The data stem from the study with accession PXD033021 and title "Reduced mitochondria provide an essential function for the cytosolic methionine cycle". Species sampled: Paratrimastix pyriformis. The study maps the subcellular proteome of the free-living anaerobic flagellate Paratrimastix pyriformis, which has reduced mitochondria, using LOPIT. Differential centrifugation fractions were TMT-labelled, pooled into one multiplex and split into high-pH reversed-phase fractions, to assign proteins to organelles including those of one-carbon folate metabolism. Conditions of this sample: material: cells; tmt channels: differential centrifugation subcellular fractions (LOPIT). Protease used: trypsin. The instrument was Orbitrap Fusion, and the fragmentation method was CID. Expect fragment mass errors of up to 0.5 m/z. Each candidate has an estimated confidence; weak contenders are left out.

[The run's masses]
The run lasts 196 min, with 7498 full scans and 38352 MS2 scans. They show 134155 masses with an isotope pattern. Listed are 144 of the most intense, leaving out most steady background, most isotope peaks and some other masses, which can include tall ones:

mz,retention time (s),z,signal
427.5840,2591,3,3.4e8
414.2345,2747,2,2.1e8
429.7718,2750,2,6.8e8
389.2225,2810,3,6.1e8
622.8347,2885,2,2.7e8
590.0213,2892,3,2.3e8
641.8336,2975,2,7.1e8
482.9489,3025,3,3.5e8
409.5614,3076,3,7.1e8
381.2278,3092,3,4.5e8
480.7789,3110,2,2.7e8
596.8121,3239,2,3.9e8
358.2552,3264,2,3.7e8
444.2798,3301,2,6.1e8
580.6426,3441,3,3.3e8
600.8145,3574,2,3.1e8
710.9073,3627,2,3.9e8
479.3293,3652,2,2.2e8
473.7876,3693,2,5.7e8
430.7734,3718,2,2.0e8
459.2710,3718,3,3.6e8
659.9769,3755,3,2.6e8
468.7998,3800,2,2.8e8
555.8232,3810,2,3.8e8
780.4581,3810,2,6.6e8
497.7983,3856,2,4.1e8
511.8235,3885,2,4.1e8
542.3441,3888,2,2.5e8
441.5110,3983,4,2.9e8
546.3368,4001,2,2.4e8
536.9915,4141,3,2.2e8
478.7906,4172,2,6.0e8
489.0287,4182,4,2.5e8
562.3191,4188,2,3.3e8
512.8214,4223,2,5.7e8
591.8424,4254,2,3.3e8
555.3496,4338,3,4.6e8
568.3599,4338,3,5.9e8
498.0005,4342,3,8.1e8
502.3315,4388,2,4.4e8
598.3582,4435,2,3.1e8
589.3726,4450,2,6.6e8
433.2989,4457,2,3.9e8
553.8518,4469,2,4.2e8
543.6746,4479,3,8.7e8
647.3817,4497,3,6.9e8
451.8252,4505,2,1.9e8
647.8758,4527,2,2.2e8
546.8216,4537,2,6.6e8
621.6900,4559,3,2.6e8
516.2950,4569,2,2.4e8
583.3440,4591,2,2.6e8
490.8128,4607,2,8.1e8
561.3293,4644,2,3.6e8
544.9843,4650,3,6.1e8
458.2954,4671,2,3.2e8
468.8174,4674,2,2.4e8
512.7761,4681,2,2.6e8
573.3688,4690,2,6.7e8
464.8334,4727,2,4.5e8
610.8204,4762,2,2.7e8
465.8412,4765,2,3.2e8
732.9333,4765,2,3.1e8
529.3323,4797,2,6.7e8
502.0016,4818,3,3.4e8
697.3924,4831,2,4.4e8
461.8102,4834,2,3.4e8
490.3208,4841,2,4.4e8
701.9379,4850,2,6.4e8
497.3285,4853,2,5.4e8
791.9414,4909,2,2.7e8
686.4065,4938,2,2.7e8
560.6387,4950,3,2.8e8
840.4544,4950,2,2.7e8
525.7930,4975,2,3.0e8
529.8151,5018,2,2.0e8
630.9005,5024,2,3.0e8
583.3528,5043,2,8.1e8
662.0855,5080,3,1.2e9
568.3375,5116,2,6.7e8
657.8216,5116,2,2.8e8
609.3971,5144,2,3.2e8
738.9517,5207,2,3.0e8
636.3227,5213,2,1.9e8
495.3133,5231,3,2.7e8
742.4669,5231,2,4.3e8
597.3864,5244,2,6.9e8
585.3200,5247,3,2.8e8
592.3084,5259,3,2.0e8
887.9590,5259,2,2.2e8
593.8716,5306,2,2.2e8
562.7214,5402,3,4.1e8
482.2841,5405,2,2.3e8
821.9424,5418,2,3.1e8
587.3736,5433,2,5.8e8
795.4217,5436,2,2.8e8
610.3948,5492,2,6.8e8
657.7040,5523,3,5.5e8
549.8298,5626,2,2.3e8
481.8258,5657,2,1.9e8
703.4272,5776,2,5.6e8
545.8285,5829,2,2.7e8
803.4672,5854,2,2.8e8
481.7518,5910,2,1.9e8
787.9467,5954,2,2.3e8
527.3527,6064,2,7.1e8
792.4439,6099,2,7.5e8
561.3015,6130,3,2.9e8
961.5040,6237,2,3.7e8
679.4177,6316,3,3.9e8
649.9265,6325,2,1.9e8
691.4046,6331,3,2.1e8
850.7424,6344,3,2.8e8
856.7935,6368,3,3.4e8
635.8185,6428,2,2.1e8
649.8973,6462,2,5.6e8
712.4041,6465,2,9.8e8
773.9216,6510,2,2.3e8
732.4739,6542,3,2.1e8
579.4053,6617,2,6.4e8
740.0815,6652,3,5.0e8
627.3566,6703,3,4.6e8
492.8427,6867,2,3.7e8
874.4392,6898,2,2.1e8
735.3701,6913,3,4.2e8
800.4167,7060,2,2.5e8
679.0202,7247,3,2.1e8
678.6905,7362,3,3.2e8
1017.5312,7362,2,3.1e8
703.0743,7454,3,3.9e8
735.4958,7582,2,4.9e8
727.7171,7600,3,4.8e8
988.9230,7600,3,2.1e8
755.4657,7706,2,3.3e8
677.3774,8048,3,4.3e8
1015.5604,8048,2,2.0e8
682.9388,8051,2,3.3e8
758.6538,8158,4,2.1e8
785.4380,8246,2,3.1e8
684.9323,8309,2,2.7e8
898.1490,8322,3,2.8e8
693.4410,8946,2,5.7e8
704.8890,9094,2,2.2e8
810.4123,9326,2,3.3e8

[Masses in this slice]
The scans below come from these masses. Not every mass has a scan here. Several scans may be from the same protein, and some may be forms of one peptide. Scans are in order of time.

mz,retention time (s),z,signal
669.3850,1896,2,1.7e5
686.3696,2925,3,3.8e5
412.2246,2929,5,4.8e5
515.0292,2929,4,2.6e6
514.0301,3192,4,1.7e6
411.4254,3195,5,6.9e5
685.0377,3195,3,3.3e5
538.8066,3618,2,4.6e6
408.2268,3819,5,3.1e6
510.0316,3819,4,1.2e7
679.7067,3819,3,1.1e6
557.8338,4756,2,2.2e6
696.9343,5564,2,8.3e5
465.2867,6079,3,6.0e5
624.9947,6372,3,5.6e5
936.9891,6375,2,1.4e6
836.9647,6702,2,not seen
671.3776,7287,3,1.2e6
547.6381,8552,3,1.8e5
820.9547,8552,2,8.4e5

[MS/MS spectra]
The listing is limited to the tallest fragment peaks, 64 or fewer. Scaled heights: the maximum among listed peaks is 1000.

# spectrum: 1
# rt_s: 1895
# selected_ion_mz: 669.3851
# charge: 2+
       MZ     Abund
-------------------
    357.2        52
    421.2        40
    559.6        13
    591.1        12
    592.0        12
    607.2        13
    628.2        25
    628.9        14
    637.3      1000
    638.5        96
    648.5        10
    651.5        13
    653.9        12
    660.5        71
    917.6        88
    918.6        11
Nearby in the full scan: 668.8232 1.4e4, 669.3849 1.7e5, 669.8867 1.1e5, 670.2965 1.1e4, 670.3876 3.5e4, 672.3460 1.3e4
Peak annotations: 421.2: y3; 660.5: parent-H2O++; 917.6: b4; 918.6: b4 isotope
Peptide call: [TMT6plex]-K[TMT6plex]QSDVM[Oxidation]R
Chance of being right: 60%
Protein: Ribosomal protein L15 (PAPYR_7334, A0ABQ8UDB3), if the peptide is right

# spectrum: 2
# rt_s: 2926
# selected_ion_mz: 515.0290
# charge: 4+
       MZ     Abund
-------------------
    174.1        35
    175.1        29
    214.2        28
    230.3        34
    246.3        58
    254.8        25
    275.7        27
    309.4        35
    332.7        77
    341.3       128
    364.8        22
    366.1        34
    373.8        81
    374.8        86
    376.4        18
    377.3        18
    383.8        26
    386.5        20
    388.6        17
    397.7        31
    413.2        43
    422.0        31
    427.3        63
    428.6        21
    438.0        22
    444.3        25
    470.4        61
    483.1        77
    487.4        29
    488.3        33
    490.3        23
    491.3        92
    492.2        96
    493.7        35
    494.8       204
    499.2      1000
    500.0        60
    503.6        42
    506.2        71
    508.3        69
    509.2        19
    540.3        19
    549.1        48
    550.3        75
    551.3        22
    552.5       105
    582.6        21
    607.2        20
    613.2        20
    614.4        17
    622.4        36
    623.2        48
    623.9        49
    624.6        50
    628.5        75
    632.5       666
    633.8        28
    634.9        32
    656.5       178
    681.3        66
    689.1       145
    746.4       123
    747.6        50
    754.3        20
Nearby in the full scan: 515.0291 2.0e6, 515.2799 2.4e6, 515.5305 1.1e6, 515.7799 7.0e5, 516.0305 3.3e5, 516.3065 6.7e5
Peak annotations: 341.3: b3++; 373.8: y6++; 413.2: y3; 491.3: b2; 550.3: y4; 551.3: y4 isotope; 552.5: y7++; 632.5: y8++; 656.5: b6++; 681.3: b3; 689.1: y9++; 746.4: y6; 747.6: y6 isotope
Peptide call: [TMT6plex]-M[Oxidation]NW[Trp->Kynurenin]IC[Carbamidomethyl]K[TMT6plex]PVHTHR
Chance of being right: 90%
Protein: Ribosomal protein L15 (PAPYR_7334, A0ABQ8UDB3)

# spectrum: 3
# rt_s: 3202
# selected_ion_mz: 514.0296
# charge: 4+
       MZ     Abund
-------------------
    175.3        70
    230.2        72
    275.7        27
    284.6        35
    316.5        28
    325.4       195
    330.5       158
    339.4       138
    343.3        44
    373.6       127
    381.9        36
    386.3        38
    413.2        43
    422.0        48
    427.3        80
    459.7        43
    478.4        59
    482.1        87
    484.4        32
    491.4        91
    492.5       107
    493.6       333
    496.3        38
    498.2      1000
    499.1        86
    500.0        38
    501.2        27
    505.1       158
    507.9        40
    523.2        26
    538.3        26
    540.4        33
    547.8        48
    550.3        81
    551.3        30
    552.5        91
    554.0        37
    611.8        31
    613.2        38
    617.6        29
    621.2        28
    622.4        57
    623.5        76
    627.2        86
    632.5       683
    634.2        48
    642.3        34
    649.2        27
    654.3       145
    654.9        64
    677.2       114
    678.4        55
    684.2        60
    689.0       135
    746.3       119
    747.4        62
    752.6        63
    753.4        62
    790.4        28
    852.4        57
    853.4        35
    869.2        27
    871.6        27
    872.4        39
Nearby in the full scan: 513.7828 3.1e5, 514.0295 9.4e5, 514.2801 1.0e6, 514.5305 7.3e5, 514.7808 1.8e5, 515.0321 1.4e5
Against scan 2, the neutral mass is about 4.00 Da lighter. The peaks in common include that scan's b2, y3, y4, y6, y6++, y7++, y8++ and y9++. Moved by the same mass, divided by the ion's charge: scan 2's b3 to 677.2, b3++ to 339.4, b6++ to 654.3.
Peak annotations: 175.3: y1; 325.4: y5++; 339.4: b3++; 373.6: y6++; 413.2: y3; 491.4: b2; 550.3: y4; 551.3: y4 isotope; 552.5: y7++; 627.2: b11+++; 632.5: y8++; 654.3: b6++; 677.2: b3; 678.4: b3 isotope; 689.0: y9++; 746.3: y6; 747.4: y6 isotope; 752.6: b8++; 790.4: b4; 871.6: b10++
Peptide call: [TMT6plex]-M[Oxidation]NWIC[Carbamidomethyl]K[TMT6plex]PVHTHR
Chance of being right: 99%
Protein: Ribosomal protein L15 (PAPYR_7334, A0ABQ8UDB3)

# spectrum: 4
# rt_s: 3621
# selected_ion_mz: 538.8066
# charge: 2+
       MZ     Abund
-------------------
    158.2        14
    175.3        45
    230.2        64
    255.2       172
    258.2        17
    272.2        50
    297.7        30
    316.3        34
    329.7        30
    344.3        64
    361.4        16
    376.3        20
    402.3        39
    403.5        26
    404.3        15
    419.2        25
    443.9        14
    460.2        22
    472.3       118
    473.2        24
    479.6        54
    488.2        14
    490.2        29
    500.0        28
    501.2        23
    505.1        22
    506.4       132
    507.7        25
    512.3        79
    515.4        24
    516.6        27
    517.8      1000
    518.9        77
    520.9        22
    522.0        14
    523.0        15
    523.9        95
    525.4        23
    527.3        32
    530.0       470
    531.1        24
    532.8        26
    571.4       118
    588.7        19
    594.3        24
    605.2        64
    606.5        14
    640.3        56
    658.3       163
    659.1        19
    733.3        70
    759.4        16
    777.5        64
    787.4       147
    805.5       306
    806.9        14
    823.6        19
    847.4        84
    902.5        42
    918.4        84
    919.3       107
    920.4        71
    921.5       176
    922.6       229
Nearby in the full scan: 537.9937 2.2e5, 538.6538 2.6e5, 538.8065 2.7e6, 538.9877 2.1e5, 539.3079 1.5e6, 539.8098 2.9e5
Peak annotations: 175.3: y1; 255.2: y2-NH3; 272.2: y2; 316.3: a1; 344.3: b1; 402.3: y3-NH3; 419.2: y3; 472.3: b2; 473.2: b2 isotope; 506.4: y4; 530.0: parent-H2O++; 571.4: b3; 605.2: y5; 640.3: b4-H2O; 658.3: b4; 733.3: y6; 777.5: a5; 787.4: b5-H2O; 805.5: b5; 902.5: b6
Peptide call: [TMT6plex]-NQVSFPR
Chance of being right: 99%
Protein: Ribosomal protein L15 (PAPYR_7334, A0ABQ8UDB3)

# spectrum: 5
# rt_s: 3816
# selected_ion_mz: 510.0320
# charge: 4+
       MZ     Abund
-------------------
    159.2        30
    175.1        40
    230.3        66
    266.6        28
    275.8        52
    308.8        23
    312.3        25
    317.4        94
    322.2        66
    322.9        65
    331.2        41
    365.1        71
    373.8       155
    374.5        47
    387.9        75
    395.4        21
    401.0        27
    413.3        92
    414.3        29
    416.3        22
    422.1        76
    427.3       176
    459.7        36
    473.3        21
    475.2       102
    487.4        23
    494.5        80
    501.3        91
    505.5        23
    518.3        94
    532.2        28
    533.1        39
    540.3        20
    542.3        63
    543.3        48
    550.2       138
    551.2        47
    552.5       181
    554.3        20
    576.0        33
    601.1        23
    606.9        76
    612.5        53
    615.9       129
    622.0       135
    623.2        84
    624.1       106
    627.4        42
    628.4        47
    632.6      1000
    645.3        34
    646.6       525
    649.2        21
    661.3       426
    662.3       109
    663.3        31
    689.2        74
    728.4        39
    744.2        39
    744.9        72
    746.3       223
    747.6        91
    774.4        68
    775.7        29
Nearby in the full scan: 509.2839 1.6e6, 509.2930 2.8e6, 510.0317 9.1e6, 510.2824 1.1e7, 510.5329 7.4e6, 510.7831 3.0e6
Compared with scan 3, this peptide measures about 15.99 Da lighter. Recurring here: that scan's y1, y3, y4, y6, y6++, y7++ and y8++. Shifted by that mass, divided by the ion's charge: that scan's b2 to 475.2, b3 to 661.3, b4 to 774.4, b6++ to 646.6, b11+++ to 622.0.
Peak annotations: 175.1: y1; 312.3: y2; 373.8: y6++; 413.3: y3; 414.3: y3 isotope; 475.2: b2; 550.2: y4; 551.2: y4 isotope; 552.5: y7++; 622.0: b11+++; 632.6: y8++; 646.6: b6++; 661.3: b3; 662.3: b3 isotope; 746.3: y6; 774.4: b4
Peptide call: [TMT6plex]-MNWIC[Carbamidomethyl]K[TMT6plex]PVHTHR
Chance of being right: 99%
Protein: Ribosomal protein L15 (PAPYR_7334, A0ABQ8UDB3)

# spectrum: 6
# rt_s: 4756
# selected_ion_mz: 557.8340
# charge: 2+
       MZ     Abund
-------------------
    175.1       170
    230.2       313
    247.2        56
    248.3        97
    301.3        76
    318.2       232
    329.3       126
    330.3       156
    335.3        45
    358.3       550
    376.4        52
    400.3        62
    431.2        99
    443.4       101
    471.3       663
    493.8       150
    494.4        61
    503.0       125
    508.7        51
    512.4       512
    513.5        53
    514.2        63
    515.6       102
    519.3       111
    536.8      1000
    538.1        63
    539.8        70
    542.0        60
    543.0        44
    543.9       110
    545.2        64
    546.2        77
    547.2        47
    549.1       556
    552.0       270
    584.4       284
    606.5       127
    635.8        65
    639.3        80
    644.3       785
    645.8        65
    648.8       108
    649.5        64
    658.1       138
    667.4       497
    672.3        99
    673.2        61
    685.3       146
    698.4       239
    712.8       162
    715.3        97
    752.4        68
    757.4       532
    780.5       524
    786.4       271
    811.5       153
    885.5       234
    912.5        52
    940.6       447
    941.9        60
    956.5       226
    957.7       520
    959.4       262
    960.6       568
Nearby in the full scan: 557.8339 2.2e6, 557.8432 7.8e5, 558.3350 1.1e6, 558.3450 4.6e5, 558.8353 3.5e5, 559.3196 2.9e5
Peak annotations: 175.1: y1; 318.2: y2-NH3; 330.3: a1; 335.3: y2; 358.3: b1; 431.2: y3-NH3; 443.4: a2; 471.3: b2; 549.1: parent-H2O++; 644.3: y5; 649.5: b4-H2O; 667.4: b4; 757.4: y6; 780.5: b5; 912.5: a6; 940.6: b6
Peptide call: [TMT6plex]-QLPVIC[Carbamidomethyl]R
Chance of being right: 95%
Protein: Ribosomal protein L15 (PAPYR_7334, A0ABQ8UDB3)

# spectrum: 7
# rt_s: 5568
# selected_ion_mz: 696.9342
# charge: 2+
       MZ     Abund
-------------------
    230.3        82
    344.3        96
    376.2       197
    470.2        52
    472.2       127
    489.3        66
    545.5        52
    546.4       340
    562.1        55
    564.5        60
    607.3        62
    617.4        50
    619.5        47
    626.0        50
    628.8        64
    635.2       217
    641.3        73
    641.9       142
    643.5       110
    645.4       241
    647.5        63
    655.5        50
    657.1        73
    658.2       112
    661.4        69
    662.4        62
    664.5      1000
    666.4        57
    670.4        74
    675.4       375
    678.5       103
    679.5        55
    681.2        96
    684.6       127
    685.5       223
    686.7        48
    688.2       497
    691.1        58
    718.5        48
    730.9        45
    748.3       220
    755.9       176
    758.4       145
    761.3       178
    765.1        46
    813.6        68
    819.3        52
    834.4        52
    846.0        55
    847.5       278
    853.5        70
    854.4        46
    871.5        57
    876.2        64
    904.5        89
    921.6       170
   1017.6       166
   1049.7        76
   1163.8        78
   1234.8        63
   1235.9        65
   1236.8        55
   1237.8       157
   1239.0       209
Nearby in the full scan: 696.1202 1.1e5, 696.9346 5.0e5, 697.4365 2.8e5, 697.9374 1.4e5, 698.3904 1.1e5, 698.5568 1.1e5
Peak annotations: 344.3: b1; 376.2: y1; 472.2: b2; 489.3: y2; 546.4: y3; 607.3: a3; 617.4: b3-H2O; 635.2: b3; 645.4: y4; 688.2: parent-H2O++; 748.3: b4; 758.4: y5; 847.5: b5; 904.5: b6; 921.6: y6; 1017.6: b7; 1049.7: y7
Peptide call: [TMT6plex]-NQYLVGIK[TMT6plex]
Chance of being right: 99%
Protein: Ribosomal protein L15 (PAPYR_7334, A0ABQ8UDB3)

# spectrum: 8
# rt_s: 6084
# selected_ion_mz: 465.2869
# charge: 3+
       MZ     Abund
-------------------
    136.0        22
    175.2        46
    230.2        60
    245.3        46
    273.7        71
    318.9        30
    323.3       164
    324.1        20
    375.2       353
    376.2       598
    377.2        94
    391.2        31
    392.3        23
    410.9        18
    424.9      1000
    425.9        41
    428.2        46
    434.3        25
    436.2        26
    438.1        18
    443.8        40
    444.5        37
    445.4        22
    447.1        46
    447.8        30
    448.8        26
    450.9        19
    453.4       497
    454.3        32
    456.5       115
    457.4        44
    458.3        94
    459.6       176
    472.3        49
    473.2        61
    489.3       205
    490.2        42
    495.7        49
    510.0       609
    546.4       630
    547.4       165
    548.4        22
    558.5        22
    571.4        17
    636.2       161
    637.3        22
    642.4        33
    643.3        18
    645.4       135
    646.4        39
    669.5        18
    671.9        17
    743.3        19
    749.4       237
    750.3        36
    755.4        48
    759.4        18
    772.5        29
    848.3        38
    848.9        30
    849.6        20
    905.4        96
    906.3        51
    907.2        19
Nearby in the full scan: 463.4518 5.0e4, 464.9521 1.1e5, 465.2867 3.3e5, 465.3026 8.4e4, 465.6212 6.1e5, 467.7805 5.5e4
Against scan 7, the neutral mass is about 0.99 Da heavier. The peaks in common include that scan's y1, y2, y3 and y4.
Peak annotations: 136.0: imm. Y; 273.7: y3++; 323.3: y4++; 375.2: b4++; 376.2: y1; 377.2: y1 isotope; 424.9: b5++; 453.4: b6++; 459.6: parent-H2O+++; 472.3: y2-NH3; 473.2: b2; 489.3: y2; 490.2: y2 isotope; 510.0: b7++; 546.4: y3; 547.4: y3 isotope; 636.2: b3; 637.3: b3 isotope; 645.4: y4; 646.4: y4 isotope; 749.4: b4; 750.3: b4 isotope; 905.4: b6; 906.3: b6 isotope
Peptide call: [TMT6plex]-N[Deamidated]QYLVGIK[TMT6plex]
Chance of being right: 55%
Also possible: [TMT6plex]-NQ[Deamidated]YLVGIK[TMT6plex] (prob. 45%)
Protein: Ribosomal protein L15 (PAPYR_7334, A0ABQ8UDB3)

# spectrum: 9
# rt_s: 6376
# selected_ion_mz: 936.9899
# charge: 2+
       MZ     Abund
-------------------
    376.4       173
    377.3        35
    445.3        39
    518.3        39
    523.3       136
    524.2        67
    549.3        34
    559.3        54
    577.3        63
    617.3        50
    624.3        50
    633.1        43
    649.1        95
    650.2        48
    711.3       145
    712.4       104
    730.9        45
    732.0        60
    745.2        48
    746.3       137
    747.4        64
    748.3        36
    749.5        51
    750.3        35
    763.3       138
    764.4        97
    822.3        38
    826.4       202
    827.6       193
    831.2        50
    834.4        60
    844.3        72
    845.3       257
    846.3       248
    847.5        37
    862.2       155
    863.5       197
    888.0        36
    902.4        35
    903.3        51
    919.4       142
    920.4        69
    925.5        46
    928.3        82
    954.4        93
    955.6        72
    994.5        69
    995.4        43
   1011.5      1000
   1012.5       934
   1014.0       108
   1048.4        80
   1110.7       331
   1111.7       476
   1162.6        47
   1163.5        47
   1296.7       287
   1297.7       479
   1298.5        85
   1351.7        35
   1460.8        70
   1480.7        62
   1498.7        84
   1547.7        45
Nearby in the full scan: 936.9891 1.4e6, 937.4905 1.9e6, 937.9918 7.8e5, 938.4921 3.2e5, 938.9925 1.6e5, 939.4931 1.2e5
Peak annotations: 376.4: y1; 377.3: y1 isotope; 523.3: y2; 549.3: a5; 559.3: b5-H2O; 577.3: b5; 624.3: y3; 649.1: y9++; 711.3: y4; 746.3: b6-NH3; 747.4: b6-NH3 isotope; 763.3: b6; 826.4: y5; 831.2: y12++; 834.4: a7; 844.3: b7-H2O; 845.3: b7-NH3; 862.2: b7; 902.4: b8-NH3; 919.4: b8; 920.4: b8 isotope; 954.4: y6; 955.6: y6 isotope; 994.5: y7-NH3; 995.4: y7-NH3 isotope; 1011.5: y7; 1110.7: y8; 1162.6: b10; 1296.7: y9; 1480.7: b13-NH3
Peptide call: VLNSYWVGQDSTFK[TMT6plex]
Chance of being right: 99%
Protein: Ribosomal protein L15 (PAPYR_7334, A0ABQ8UDB3)

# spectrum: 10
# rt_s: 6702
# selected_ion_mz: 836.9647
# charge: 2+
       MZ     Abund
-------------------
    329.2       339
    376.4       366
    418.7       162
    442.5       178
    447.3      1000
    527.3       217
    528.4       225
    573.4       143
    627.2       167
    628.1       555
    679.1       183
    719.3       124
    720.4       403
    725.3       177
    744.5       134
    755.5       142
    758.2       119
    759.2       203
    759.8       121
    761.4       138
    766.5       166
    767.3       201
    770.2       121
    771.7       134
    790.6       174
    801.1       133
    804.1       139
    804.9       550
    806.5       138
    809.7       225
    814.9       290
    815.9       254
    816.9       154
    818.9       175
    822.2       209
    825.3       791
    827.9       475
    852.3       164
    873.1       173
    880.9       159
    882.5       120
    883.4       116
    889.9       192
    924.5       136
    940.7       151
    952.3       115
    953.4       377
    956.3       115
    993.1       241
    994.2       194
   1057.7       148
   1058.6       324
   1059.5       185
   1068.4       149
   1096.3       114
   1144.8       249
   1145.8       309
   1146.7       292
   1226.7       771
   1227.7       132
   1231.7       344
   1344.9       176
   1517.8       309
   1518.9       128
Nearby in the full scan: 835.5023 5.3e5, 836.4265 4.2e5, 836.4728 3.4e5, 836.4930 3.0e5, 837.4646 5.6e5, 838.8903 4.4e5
Peak annotations: 329.2: b1; 376.4: y1; 442.5: b2; 447.3: y2; 720.4: b4; 725.3: y4; 827.9: parent-H2O++; 953.4: y6; 1068.4: y7; 1226.7: b8; 1227.7: b8 isotope; 1231.7: y8; 1344.9: y9
Peptide call: [TMT6plex]-VIYDDIYDAK[TMT6plex]
Chance of being right: 99%
Protein: Splicing factor 3B subunit 6 (PAPYR_1907, A0ABQ8UTM9)

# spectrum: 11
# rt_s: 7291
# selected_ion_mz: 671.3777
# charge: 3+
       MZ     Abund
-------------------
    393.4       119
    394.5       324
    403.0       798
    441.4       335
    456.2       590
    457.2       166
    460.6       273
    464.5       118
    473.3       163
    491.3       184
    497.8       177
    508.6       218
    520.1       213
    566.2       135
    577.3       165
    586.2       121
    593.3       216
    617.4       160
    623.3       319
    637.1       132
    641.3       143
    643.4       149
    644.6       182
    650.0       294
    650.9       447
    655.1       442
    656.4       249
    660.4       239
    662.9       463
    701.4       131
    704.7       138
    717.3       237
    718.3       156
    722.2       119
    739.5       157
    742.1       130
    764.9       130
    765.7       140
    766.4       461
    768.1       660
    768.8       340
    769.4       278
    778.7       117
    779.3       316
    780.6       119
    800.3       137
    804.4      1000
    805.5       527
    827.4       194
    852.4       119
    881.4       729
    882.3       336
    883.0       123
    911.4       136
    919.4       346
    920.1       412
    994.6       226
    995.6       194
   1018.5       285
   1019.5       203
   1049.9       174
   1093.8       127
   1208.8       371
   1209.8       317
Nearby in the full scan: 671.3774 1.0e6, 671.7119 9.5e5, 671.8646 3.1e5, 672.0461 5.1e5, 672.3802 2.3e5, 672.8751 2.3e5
Peak annotations: 403.0: y7++; 456.2: y4; 457.2: y4 isotope; 460.6: y8++; 566.2: y10++; 593.3: y5; 623.3: y11++; 641.3: a3; 701.4: b10-H2O++; 779.3: b11++; 804.4: y7; 805.5: y7 isotope; 827.4: b12++; 881.4: b5; 882.3: b5 isotope; 919.4: y8 or b14++; 994.6: b6; 1018.5: y9; 1019.5: y9 isotope; 1093.8: b7; 1208.8: b8; 1209.8: b8 isotope
Peptide call: [TMT6plex]-FYEVILVDPNHPAIR
Chance of being right: 99%
Protein: Ribosomal protein L15 (PAPYR_7334, A0ABQ8UDB3)

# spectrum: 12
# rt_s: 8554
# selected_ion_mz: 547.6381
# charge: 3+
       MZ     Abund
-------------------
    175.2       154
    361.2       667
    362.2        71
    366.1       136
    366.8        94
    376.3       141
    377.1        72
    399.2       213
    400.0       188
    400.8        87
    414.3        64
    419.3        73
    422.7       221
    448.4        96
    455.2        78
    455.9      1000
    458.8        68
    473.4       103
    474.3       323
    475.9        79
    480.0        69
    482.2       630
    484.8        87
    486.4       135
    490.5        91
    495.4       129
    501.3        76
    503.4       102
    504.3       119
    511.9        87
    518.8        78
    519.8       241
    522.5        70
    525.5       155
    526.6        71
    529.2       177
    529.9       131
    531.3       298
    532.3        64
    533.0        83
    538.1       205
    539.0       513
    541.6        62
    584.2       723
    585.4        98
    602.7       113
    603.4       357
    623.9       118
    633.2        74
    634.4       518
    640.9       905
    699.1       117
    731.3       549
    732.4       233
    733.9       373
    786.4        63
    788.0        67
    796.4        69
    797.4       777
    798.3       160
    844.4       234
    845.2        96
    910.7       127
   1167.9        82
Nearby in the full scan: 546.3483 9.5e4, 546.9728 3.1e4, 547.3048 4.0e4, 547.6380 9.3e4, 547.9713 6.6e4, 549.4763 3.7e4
Peak annotations: 175.2: y1; 361.2: y2; 362.2: y2 isotope; 366.1: y5++; 399.2: b5++; 422.7: y6++; 455.9: b6++; 474.3: y3; 495.4: y7-H2O++; 503.4: b3-H2O; 504.3: y7++; 519.8: b7++; 584.2: b8++; 603.4: y4; 633.2: y9-H2O++; 634.4: b4; 640.9: b9++; 731.3: y5; 732.4: y5 isotope; 733.9: b10++; 797.4: b5; 798.3: b5 isotope; 844.4: y6; 845.2: y6 isotope; 910.7: b6
Peptide call: [TMT6plex]-GAYLYLQELWR
Chance of being right: 99%
Protein: Ribosomal protein L15 (PAPYR_7334, A0ABQ8UDB3)

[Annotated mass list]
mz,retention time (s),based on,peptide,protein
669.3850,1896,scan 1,[TMT6plex]-K[TMT6plex]QSDVM[Oxidation]R (uncertain),"Ribosomal protein L15 (A0ABQ8UDB3), if the peptide is right"
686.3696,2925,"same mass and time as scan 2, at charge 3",[TMT6plex]-M[Oxidation]NW[Trp->Kynurenin]IC[Carbamidomethyl]K[TMT6plex]PVHTHR,Ribosomal protein L15 (A0ABQ8UDB3)
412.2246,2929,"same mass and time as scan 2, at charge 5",[TMT6plex]-M[Oxidation]NW[Trp->Kynurenin]IC[Carbamidomethyl]K[TMT6plex]PVHTHR,Ribosomal protein L15 (A0ABQ8UDB3)
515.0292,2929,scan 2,[TMT6plex]-M[Oxidation]NW[Trp->Kynurenin]IC[Carbamidomethyl]K[TMT6plex]PVHTHR,Ribosomal protein L15 (A0ABQ8UDB3)
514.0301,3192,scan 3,[TMT6plex]-M[Oxidation]NWIC[Carbamidomethyl]K[TMT6plex]PVHTHR,Ribosomal protein L15 (A0ABQ8UDB3)
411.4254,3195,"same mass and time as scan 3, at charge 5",[TMT6plex]-M[Oxidation]NWIC[Carbamidomethyl]K[TMT6plex]PVHTHR,Ribosomal protein L15 (A0ABQ8UDB3)
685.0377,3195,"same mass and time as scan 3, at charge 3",[TMT6plex]-M[Oxidation]NWIC[Carbamidomethyl]K[TMT6plex]PVHTHR,Ribosomal protein L15 (A0ABQ8UDB3)
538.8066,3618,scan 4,[TMT6plex]-NQVSFPR,Ribosomal protein L15 (A0ABQ8UDB3)
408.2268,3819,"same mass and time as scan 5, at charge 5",[TMT6plex]-MNWIC[Carbamidomethyl]K[TMT6plex]PVHTHR,Ribosomal protein L15 (A0ABQ8UDB3)
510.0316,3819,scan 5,[TMT6plex]-MNWIC[Carbamidomethyl]K[TMT6plex]PVHTHR,Ribosomal protein L15 (A0ABQ8UDB3)
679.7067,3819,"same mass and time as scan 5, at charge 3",[TMT6plex]-MNWIC[Carbamidomethyl]K[TMT6plex]PVHTHR,Ribosomal protein L15 (A0ABQ8UDB3)
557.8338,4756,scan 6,[TMT6plex]-QLPVIC[Carbamidomethyl]R,Ribosomal protein L15 (A0ABQ8UDB3)
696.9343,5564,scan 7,[TMT6plex]-NQYLVGIK[TMT6plex],Ribosomal protein L15 (A0ABQ8UDB3)
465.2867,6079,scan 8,[TMT6plex]-N[Deamidated]QYLVGIK[TMT6plex] (site uncertain),Ribosomal protein L15 (A0ABQ8UDB3)
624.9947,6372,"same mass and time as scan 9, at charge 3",VLNSYWVGQDSTFK[TMT6plex],Ribosomal protein L15 (A0ABQ8UDB3)
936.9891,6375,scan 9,VLNSYWVGQDSTFK[TMT6plex],Ribosomal protein L15 (A0ABQ8UDB3)
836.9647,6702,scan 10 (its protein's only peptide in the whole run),[TMT6plex]-VIYDDIYDAK[TMT6plex],Splicing factor 3B subunit 6 (A0ABQ8UTM9) (rests on one peptide)
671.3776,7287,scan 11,[TMT6plex]-FYEVILVDPNHPAIR,Ribosomal protein L15 (A0ABQ8UDB3)
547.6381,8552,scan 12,[TMT6plex]-GAYLYLQELWR,Ribosomal protein L15 (A0ABQ8UDB3)
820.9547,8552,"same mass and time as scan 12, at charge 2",[TMT6plex]-GAYLYLQELWR,Ribosomal protein L15 (A0ABQ8UDB3)

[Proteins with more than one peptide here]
- Scans 2, 3, 4, 5, 6, 7, 8, 9, 11 and 12: 7 peptides of Ribosomal protein L15 (PAPYR_7334, A0ABQ8UDB3). These scans cover residues 2-12, 32-38, 84-91, 113-141, 146-157 and 194-200 of its 202 residues. Scan 1 may belong here too.